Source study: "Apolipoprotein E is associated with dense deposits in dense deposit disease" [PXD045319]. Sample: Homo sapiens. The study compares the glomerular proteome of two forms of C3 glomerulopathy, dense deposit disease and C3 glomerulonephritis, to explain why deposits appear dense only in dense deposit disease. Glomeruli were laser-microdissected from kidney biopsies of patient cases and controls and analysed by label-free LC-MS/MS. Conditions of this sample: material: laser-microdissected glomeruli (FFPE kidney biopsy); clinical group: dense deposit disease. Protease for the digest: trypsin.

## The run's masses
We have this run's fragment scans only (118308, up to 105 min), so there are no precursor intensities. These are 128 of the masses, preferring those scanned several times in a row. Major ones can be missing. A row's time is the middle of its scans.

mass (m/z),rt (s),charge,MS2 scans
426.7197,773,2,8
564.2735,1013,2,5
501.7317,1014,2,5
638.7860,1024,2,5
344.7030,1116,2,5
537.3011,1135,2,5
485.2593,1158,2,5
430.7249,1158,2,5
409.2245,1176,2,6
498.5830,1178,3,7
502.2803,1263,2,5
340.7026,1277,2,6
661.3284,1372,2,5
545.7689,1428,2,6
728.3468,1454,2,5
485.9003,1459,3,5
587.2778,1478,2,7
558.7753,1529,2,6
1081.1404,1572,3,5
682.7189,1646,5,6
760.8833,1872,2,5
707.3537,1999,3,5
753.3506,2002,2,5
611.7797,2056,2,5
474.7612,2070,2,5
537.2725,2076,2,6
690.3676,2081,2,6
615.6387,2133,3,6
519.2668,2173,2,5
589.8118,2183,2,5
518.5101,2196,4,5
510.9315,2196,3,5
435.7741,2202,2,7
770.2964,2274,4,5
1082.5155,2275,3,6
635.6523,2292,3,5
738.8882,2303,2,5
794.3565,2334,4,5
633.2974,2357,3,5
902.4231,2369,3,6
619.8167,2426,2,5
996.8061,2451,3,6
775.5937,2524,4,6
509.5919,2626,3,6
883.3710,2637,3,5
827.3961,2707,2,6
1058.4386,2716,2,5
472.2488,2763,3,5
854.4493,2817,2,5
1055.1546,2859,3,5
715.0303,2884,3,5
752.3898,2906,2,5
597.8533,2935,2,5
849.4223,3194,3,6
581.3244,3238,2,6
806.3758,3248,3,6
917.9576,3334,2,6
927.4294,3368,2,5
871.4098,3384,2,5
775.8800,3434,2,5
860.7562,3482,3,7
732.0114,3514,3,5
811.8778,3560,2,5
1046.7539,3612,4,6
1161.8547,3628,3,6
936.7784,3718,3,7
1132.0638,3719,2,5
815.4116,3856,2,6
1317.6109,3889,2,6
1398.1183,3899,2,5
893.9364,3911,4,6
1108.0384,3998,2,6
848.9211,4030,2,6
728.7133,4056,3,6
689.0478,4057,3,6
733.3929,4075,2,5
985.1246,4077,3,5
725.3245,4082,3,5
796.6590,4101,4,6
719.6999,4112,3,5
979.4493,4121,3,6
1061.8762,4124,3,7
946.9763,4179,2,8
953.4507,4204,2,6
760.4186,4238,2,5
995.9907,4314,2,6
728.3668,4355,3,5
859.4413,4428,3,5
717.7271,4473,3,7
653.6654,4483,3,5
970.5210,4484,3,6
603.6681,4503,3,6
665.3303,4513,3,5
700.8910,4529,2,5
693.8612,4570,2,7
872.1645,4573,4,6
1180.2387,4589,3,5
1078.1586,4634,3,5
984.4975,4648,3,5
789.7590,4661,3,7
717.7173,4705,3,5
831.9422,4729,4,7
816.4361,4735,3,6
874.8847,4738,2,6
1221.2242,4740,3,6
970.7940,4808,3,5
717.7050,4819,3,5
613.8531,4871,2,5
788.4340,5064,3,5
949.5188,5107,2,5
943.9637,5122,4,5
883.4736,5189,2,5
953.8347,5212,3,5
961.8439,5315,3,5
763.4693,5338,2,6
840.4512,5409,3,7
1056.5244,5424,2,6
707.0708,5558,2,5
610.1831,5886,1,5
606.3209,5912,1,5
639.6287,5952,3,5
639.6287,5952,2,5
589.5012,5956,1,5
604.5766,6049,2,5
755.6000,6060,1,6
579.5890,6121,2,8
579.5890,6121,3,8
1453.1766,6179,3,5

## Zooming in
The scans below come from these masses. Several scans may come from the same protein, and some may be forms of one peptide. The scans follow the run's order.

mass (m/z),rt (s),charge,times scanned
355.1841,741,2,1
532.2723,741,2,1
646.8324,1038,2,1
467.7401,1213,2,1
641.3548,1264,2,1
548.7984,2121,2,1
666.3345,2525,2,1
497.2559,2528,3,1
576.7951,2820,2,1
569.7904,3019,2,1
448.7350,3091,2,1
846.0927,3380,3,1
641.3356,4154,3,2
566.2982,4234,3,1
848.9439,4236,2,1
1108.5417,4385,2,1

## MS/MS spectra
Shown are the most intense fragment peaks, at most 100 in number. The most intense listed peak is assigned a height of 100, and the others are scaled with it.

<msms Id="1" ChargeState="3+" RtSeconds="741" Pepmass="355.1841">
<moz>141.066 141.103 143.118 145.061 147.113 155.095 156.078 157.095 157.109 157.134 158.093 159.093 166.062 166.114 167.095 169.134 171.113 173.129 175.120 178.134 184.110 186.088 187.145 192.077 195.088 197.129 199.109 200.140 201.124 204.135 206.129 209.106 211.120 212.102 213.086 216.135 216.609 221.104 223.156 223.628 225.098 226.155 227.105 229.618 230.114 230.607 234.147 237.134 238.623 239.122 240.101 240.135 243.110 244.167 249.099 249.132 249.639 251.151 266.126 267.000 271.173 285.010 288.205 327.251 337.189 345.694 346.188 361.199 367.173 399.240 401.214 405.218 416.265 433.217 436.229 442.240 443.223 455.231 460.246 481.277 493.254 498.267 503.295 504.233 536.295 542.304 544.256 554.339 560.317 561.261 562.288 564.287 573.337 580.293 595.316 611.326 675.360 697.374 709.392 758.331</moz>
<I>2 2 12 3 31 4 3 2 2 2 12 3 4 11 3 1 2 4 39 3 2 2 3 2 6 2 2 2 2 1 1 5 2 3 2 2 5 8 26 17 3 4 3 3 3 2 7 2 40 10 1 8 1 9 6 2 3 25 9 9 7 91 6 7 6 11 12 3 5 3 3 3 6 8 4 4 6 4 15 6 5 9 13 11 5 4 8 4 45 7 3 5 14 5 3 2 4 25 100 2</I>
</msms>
Matches:
* HQTHGSQLR (0.99)
Marked peaks:
175.120 → y1
288.205 → y2
416.265 → y3
503.295 → y4
560.317 → y5
697.374 → y6
266.126 → b2
367.173 → b3
504.233 → b4
561.261 → b5
157.109 → y1-H2O
158.093 → y1-NH3
271.173 → y2-NH3
399.240 → y3-NH3
542.304 → y5-H2O
455.231 → y8-NH3 2+
249.099 → b2-NH3
758.331 → b7-H2O

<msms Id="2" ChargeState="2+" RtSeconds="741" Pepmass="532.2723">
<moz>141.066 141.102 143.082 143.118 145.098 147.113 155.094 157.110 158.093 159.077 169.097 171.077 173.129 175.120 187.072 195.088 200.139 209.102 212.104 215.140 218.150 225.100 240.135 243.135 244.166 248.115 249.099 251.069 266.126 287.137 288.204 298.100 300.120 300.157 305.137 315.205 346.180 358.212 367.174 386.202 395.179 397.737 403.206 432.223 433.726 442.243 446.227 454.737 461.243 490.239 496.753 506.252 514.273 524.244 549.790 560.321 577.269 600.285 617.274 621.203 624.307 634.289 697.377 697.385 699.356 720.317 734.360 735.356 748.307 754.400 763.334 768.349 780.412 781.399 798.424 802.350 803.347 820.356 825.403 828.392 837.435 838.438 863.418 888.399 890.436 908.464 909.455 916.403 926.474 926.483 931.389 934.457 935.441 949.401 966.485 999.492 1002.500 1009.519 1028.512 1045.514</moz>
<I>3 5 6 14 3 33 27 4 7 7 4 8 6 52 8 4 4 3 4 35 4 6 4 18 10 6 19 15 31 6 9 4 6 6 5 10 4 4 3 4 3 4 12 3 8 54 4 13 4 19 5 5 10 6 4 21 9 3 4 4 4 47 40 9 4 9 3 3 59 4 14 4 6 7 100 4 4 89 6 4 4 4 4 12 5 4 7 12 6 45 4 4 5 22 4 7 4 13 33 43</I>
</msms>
Same neutral mass as scan 1, at another charge and at about the same time. Shared peaks include scan 1's b2, b3, y1, y2, y5 and y6.
Matches:
* HQTHGSQLR (0.99)
Marked peaks:
175.120 → y1
288.204 → y2
560.321 → y5
697.377 → y6
798.424 → y7
926.483 → y8
266.126 → b2
367.174 → b3
157.110 → y1-H2O
158.093 → y1-NH3
780.412 → y7-H2O
781.399 → y7-NH3
909.455 → y8-NH3
454.737 → y8-H2O 2+
248.115 → b2-H2O
249.099 → b2-NH3
386.202 → GSQL internal

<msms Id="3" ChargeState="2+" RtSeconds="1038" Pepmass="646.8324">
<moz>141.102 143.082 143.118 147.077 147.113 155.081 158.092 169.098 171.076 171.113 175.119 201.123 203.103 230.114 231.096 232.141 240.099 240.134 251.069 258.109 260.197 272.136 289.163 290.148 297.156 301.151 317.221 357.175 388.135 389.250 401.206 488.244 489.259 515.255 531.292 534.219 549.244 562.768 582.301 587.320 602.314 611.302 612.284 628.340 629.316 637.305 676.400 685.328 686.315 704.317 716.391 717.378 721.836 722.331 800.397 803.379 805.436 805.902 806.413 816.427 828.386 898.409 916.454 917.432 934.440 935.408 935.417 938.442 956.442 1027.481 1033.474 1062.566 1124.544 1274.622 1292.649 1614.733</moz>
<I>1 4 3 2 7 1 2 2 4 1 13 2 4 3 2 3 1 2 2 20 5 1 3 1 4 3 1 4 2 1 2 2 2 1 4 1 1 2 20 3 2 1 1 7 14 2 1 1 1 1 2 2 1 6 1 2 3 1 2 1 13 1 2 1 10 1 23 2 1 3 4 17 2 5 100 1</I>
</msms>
Matches:
* TEKEESTEVLK (0.90)
Marked peaks:
147.113 → y1
260.197 → y2
676.400 → y6
805.436 → y7
1062.566 → y9
231.096 → b2
488.244 → b4
704.317 → b6
1033.474 → b9
916.454 → y8-H2O
917.432 → y8-NH3
686.315 → b6-H2O
203.103 → a2
Probable second peptide in the scan: VAPAQPSEEGPGR/2 at m/z 647.82, with b2 171.113, y1 175.119, y2 232.141, y8 828.386, y9 956.442, y10 1027.481, y11 1124.544

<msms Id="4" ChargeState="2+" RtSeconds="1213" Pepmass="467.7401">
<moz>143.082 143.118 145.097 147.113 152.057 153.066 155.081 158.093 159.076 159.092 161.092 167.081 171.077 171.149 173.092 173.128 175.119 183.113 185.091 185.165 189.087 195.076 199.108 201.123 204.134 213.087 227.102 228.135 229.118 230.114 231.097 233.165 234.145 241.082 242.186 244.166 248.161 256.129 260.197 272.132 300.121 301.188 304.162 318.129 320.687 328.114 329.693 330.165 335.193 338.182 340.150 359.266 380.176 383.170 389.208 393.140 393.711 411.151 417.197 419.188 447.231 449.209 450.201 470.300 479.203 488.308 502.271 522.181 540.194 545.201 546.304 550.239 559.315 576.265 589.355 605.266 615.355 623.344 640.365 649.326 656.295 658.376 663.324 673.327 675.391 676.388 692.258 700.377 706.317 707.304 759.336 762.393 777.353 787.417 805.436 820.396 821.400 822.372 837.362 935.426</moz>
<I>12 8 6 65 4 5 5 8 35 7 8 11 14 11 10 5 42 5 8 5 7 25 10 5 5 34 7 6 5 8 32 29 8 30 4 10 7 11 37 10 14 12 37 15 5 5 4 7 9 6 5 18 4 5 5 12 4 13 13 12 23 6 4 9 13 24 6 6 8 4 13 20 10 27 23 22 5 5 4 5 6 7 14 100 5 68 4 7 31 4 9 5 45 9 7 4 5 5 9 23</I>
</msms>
Relative to scan 3, this peptide measures about 358.18 Da lighter. The peaks in common include scan 3's y1, y2, y6 and y7.
Matches:
* EESTEVLK (0.99)
Marked peaks:
147.113 → y1
260.197 → y2
359.266 → y3
488.308 → y4
589.355 → y5
676.388 → y6
805.436 → y7
242.186 → y2-H2O
470.300 → y4-H2O
658.376 → y6-H2O
329.693 → y6-H2O 2+
787.417 → y7-H2O
241.082 → b2-H2O
328.114 → b3-H2O
231.097 → a2
318.129 → a3
330.165 → TEV internal
417.197 → STEV internal
Probable second peptide in the scan: SAATWDER/2 at m/z 468.21, with b2 159.076, y1 175.119, b3 230.114, y2 304.162, y3 419.188, y4 605.266, y5 706.317, y6 777.353

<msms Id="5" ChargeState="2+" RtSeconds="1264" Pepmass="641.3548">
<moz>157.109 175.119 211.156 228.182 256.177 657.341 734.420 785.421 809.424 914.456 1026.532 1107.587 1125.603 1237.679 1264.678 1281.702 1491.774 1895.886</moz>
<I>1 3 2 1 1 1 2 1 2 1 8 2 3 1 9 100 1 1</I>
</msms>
Matches:
* RVPGSPTNLANR (0.90)
Marked peaks:
175.119 → y1
785.421 → y7
1026.532 → y10
1125.603 → y11
256.177 → b2
809.424 → b8
1107.587 → b11
157.109 → y1-H2O
228.182 → a2
1281.702 → precursor

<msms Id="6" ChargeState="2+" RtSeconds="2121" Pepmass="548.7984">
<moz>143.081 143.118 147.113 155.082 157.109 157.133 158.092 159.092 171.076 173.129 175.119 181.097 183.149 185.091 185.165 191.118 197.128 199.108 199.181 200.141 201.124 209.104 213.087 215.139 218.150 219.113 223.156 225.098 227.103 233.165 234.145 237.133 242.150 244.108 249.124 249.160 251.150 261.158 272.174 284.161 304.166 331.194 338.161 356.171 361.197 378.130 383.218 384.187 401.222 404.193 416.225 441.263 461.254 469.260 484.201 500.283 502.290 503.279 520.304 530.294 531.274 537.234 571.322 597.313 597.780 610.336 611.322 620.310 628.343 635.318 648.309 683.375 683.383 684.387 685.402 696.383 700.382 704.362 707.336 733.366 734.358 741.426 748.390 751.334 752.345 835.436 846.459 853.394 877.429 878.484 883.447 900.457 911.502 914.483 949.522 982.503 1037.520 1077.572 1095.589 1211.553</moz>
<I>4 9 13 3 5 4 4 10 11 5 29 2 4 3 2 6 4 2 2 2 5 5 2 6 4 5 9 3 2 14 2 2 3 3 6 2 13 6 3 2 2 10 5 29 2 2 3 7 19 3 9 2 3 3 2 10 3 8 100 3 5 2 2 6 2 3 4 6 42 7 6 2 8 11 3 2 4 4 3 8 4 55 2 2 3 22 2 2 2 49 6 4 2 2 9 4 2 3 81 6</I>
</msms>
Matches:
* FAHLQVPER (0.99)
Marked peaks:
175.119 → y1
500.283 → y4
628.343 → y5
741.426 → y6
878.484 → y7
949.522 → y8
219.113 → b2
356.171 → b3
469.260 → b4
597.313 → b5
696.383 → b6
157.109 → y1-H2O
158.092 → y1-NH3
384.187 → y3-NH3
610.336 → y5-H2O
338.161 → b3-H2O
191.118 → a2
441.263 → a4

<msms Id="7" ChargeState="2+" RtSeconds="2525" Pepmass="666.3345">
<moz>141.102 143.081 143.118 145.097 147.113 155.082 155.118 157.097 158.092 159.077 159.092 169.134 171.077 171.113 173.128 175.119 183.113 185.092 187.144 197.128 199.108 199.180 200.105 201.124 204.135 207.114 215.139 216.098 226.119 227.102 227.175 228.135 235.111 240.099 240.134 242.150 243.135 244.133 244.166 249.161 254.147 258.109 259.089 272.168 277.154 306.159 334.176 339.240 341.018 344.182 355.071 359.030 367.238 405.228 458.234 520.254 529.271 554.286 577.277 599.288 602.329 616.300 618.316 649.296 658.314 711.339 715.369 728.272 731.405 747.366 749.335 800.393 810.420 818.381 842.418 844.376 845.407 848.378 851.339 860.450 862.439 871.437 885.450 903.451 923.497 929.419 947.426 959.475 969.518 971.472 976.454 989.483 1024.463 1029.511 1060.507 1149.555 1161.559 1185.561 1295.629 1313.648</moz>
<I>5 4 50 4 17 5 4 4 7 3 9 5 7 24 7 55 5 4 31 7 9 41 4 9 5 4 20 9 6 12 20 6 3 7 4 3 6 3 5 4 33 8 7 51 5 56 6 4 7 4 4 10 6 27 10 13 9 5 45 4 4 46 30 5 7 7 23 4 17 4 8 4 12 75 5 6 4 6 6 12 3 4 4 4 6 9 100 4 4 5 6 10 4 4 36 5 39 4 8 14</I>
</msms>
Matches:
* AVTLECVSAGEPR (0.99)
Marked peaks:
175.119 → y1
272.168 → y2
458.234 → y4
529.271 → y5
616.300 → y6
715.369 → y7
818.381 → y8
947.426 → y9
1161.559 → y11
171.113 → b2
1060.507 → b11
158.092 → y1-NH3
929.419 → y9-H2O
254.147 → b3-H2O
367.238 → b4-H2O
599.288 → b6-H2O
143.118 → a2
244.166 → a3
159.077 → SA internal
173.128 → VT-CO internal
183.113 → VT-H2O internal
187.144 → TL-CO internal
197.128 → TL-H2O internal
199.108 → EP-CO internal
201.124 → VT internal
215.139 → TL internal
216.098 → SAG internal
227.102 → EP internal
240.099 → AGE-H2O internal
243.135 → LE internal
258.109 → AGE internal
344.182 → TLE internal

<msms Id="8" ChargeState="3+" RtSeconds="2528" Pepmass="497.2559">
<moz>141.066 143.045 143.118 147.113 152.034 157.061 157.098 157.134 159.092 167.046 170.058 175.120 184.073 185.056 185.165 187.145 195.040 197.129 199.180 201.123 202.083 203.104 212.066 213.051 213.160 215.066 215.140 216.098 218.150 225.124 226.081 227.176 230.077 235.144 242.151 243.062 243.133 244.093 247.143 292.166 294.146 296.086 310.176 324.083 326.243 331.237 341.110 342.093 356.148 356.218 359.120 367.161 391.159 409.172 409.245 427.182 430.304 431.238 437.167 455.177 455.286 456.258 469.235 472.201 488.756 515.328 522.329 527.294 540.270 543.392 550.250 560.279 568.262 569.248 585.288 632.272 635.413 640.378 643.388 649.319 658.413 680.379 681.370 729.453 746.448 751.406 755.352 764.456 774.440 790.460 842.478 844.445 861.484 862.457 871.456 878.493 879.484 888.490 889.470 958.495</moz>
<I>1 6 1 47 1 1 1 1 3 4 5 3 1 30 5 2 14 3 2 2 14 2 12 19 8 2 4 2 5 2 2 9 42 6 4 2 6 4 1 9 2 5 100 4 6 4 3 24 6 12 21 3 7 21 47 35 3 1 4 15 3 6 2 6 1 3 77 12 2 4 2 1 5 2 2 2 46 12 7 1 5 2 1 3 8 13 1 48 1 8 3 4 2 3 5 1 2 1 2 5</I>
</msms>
Matches:
* WKDSDEADLVLAK (0.90)
Marked peaks:
147.113 → y1
218.150 → y2
331.237 → y3
430.304 → y4
543.392 → y5
658.413 → y6
729.453 → y7
632.272 → b5
201.123 → y2-NH3
356.218 → y7-H2O 2+
159.092 → immonium W
Probable second peptide in the scan: DNELLVYK/2 at m/z 497.27, with b2 230.077, y2 310.176, b3 359.120, y3 409.245, y4 522.329, b5 585.288, y5 635.413, y6 764.456

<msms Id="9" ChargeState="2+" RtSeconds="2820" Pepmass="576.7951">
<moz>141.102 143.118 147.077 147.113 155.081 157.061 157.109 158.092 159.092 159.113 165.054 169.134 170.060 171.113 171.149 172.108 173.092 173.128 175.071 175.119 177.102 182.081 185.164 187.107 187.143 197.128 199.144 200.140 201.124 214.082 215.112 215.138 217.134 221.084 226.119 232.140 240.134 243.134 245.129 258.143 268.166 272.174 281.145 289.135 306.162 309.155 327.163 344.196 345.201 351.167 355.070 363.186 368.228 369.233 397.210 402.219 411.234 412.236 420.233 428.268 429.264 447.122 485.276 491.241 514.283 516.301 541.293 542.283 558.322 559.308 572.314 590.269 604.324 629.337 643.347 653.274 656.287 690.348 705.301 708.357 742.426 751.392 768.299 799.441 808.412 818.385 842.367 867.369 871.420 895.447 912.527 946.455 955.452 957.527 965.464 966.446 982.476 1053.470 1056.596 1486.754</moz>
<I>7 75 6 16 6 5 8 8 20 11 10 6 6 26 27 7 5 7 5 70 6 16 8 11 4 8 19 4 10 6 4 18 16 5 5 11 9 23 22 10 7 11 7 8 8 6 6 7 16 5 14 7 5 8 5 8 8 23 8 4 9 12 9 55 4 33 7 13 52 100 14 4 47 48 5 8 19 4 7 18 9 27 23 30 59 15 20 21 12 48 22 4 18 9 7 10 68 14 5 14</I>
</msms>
Matches:
* GLSSGFIGC(cam)VR (0.99)
Marked peaks:
175.119 → y1
491.241 → y4
604.324 → y5
751.392 → y6
808.412 → y7
895.447 → y8
982.476 → y9
171.113 → b2
258.143 → b3
157.109 → y1-H2O
158.092 → y1-NH3
240.134 → b3-H2O
327.163 → b4-H2O
143.118 → a2

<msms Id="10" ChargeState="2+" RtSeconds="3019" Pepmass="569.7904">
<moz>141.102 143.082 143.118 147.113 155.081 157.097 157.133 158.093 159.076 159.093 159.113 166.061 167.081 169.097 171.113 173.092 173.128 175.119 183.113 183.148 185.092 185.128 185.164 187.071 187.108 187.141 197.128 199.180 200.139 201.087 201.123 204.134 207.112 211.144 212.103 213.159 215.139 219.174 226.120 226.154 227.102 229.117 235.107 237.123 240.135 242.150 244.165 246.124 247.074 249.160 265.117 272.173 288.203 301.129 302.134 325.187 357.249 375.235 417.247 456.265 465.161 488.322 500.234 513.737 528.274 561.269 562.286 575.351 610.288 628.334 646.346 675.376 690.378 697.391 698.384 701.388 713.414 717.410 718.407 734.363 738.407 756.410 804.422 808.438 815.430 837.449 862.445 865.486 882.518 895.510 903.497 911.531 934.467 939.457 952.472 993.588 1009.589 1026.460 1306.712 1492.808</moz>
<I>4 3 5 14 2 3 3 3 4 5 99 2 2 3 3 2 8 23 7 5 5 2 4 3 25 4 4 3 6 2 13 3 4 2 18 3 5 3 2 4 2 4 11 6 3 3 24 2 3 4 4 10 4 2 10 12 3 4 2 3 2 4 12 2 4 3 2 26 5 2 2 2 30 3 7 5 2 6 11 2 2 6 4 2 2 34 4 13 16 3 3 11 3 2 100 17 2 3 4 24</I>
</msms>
Matches:
* SVDFDSLTVR (0.99)
Marked peaks:
175.119 → y1
375.235 → y3
488.322 → y4
575.351 → y5
690.378 → y6
837.449 → y7
952.472 → y8
187.108 → b2
302.134 → b3
158.093 → y1-NH3
934.467 → y8-H2O
169.097 → b2-H2O
159.113 → a2
173.128 → SL-CO internal
183.113 → SL-H2O internal
197.128 → LT-H2O internal
201.123 → SL internal
215.139 → LT internal
465.161 → DFDS internal

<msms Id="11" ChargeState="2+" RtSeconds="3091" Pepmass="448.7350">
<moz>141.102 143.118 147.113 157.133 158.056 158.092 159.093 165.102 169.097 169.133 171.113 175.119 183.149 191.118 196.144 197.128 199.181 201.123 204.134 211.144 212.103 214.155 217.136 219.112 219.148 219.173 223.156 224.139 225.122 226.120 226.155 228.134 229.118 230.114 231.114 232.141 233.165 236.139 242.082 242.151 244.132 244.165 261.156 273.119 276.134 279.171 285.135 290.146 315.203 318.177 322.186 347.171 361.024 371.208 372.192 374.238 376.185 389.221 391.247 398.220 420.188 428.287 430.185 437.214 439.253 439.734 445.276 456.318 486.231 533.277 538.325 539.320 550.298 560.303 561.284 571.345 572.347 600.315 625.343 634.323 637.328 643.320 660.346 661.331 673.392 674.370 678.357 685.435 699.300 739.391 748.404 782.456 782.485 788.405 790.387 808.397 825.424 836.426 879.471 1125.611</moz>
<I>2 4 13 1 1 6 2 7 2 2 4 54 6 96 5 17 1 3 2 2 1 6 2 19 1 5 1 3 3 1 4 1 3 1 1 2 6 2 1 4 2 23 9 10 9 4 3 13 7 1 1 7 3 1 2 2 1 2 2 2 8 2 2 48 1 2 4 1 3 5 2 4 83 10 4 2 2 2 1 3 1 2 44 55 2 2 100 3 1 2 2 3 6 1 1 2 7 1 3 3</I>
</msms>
Matches:
* AFQLFDR (0.99)
Marked peaks:
175.119 → y1
290.146 → y2
437.214 → y3
550.298 → y4
678.357 → y5
825.424 → y6
219.112 → b2
347.171 → b3
158.092 → y1-NH3
273.119 → y2-NH3
420.188 → y3-NH3
660.346 → y5-H2O
661.331 → y5-NH3
808.397 → y6-NH3
191.118 → a2
214.155 → QL-CO internal
242.151 → QL internal
276.134 → FQ internal
376.185 → LFD internal

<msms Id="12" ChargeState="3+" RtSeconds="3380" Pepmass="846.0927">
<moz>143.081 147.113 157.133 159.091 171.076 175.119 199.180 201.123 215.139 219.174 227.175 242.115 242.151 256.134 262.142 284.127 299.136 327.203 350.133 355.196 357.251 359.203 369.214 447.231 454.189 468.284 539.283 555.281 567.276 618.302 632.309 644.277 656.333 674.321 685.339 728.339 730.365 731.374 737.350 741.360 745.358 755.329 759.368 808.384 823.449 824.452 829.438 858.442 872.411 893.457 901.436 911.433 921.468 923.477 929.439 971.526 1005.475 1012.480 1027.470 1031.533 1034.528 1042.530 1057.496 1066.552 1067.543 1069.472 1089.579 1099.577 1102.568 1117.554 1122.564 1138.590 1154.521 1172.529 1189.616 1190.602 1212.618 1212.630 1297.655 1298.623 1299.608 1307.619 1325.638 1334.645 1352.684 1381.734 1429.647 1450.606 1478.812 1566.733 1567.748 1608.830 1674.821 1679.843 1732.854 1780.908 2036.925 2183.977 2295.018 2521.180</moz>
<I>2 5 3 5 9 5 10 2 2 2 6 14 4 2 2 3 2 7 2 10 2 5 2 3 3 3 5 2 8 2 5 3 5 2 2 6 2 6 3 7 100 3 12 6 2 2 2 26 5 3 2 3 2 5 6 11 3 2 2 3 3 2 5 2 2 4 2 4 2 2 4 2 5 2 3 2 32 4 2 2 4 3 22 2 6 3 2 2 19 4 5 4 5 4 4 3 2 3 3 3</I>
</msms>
Matches:
* GELNGKEGVFPDNFAVQINELDK at M+3 (0.40)
Marked peaks:
147.113 → y1
262.142 → y2
618.302 → y5
1117.554 → y20 2+
1031.533 → b10
1674.821 → b16
454.189 → b5-NH3

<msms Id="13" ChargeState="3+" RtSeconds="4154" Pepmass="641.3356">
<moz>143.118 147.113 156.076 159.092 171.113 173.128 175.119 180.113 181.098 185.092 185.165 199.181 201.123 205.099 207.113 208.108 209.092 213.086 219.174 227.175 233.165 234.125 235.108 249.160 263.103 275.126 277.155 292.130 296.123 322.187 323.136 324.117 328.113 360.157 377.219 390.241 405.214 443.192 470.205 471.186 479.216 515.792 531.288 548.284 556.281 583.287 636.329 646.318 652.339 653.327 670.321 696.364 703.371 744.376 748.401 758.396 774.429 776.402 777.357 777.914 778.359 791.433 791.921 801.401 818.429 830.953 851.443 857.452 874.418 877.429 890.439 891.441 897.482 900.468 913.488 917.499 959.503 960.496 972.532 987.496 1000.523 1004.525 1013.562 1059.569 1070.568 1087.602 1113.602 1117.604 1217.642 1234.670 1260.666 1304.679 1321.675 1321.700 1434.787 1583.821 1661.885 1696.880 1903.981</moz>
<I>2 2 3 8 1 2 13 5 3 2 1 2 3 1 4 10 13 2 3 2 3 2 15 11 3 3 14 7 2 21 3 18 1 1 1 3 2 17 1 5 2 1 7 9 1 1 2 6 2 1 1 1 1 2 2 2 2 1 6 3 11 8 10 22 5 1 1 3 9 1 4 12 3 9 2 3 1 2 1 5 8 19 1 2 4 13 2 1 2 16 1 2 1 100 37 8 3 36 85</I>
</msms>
Matches:
* QPDFISFGLVGGRPEFR (0.99)
Marked peaks:
175.119 → y1
322.187 → y2
548.284 → y4
818.429 → y7
917.499 → y8
515.792 → y9 2+
1087.602 → y10
1234.670 → y11
1321.700 → y12
1434.787 → y13
791.433 → y14 2+
1696.880 → y15
744.376 → y6-NH3
801.401 → y7-NH3
900.468 → y8-NH3
1013.562 → y9-NH3
1070.568 → y10-NH3
1217.642 → y11-NH3
1304.679 → y12-NH3
208.108 → b2-H2O
209.092 → b2-NH3
323.136 → b3-H2O
324.117 → b3-NH3
470.205 → b4-H2O
471.186 → b4-NH3
583.287 → b5-H2O
670.321 → b6-H2O
874.418 → b8-H2O
987.496 → b9-H2O
143.118 → GL-CO internal
171.113 → GL internal
173.128 → IS-CO internal
185.092 → PD-CO internal
201.123 → IS internal
205.099 → FG internal
207.113 → SF-CO internal
213.086 → PD internal
235.108 → SF internal
263.103 → DF internal
292.130 → SFG internal
360.157 → PDF internal
405.214 → ISFG internal
Probable second peptide in the scan: YLLLMDLQDR/2 at m/z 640.34, with b2 277.155, b3 390.241, y4 531.288, y5 646.318, y6 777.357, y7 890.439

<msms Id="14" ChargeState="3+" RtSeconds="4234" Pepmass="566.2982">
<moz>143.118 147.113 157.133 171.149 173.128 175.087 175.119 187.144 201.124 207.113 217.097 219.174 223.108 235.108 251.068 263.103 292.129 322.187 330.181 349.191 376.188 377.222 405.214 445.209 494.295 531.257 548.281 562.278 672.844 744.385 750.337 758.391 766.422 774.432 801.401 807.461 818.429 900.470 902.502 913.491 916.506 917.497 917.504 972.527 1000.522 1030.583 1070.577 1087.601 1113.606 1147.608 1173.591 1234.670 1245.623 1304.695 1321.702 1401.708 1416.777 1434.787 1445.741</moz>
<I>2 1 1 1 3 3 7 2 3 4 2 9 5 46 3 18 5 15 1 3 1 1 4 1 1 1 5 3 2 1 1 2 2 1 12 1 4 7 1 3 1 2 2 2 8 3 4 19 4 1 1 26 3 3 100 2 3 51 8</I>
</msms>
Compared with scan 13, the neutral mass is about 225.11 Da lighter. Shared peaks include that scan's y2, y4, y7, y8, y10, y11, y12 and y13.
Matches:
* DFISFGLVGGRPEFR (0.99)
Marked peaks:
175.119 → y1
322.187 → y2
548.281 → y4
818.429 → y7
917.497 → y8
1030.583 → y9
1087.601 → y10
1234.670 → y11
1321.702 → y12
1434.787 → y13
263.103 → b2
376.188 → b3
531.257 → y4-NH3
744.385 → y6-NH3
801.401 → y7-NH3
900.470 → y8-NH3
1070.577 → y10-NH3
1416.777 → y13-H2O
445.209 → b4-H2O
235.108 → a2
173.128 → IS-CO internal
201.124 → IS internal
292.129 → SFG internal
405.214 → ISFG internal

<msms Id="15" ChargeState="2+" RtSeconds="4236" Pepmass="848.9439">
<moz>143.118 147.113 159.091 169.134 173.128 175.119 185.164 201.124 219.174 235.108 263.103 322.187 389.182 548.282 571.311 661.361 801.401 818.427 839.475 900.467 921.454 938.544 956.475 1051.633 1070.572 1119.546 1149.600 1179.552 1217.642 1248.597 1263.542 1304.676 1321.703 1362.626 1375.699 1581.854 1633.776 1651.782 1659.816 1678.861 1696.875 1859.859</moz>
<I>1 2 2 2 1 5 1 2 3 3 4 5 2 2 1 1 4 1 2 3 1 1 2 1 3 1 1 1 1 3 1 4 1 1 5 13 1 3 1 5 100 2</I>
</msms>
The same neutral mass as scan 14, in a different charge state and at about the same time. The peaks in common include scan 14's b2, y1, y2, y4, y7 and y12.
Matches:
* DFISFGLVGGRPEFR (0.99)
Marked peaks:
175.119 → y1
322.187 → y2
548.282 → y4
818.427 → y7
1321.703 → y12
661.361 → y12 2+
1581.854 → y14
263.103 → b2
1149.600 → b11
1375.699 → b13
801.401 → y7-NH3
900.467 → y8-NH3
1070.572 → y10-NH3
1217.642 → y11-NH3
1304.676 → y12-NH3
235.108 → a2
1696.875 → precursor

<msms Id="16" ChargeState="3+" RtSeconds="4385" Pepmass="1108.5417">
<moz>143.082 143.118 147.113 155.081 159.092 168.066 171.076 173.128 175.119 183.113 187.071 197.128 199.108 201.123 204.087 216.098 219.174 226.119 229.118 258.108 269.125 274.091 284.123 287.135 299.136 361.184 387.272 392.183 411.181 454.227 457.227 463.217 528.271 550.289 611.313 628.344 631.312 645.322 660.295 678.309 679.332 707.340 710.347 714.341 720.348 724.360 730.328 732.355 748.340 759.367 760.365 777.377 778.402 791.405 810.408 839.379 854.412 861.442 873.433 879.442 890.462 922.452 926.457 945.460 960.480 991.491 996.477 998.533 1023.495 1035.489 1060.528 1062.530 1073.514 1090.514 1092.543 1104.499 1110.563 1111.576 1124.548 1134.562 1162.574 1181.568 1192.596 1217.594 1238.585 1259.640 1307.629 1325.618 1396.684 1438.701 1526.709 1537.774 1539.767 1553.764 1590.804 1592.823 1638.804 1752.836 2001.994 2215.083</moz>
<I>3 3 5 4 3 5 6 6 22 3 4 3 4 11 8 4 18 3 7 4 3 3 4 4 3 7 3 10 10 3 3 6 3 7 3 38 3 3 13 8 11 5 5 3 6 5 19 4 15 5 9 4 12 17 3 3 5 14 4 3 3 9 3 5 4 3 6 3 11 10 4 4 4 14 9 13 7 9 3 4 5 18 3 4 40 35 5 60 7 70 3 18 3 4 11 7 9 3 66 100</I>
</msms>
Matches: unidentified

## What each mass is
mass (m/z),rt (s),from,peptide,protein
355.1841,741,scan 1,HQTHGSQLR,HSPG2
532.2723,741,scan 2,HQTHGSQLR,HSPG2
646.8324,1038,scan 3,TEKEESTEVLK,CAST
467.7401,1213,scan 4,EESTEVLK,CAST
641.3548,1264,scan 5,RVPGSPTNLANR,HSPG2
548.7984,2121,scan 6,FAHLQVPER,HSPG2
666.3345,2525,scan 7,AVTLECVSAGEPR,HSPG2
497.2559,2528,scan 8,WKDSDEADLVLAK,CBX3
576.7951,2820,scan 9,GLSSGFIGC(cam)VR,HSPG2
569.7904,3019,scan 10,SVDFDSLTVR,CD2AP
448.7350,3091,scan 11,AFQLFDR,MYL6
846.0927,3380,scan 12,GELNGKEGVFPDNFAVQINELDK at M+3 (only a guess),"CD2AP, if the peptide is right"
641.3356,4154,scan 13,QPDFISFGLVGGRPEFR,HSPG2
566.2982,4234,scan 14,DFISFGLVGGRPEFR,HSPG2
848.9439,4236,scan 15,DFISFGLVGGRPEFR,HSPG2
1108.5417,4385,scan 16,unassigned,-

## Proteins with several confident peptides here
- Scans 1, 2, 5, 6, 7, 9, 13, 14 and 15: 7 peptides of Basement membrane-specific heparan sulfate proteoglycan core protein (HSPG2, P98160). These scans cover residues 2969-2977, 3129-3141, 3653-3661, 3708-3736 and 3811-3821 of its 4391 residues.
- Scans 3 and 4: 2 peptides of Calpastatin (CAST, P20810). These scans cover residues 251-261 of its 708 residues.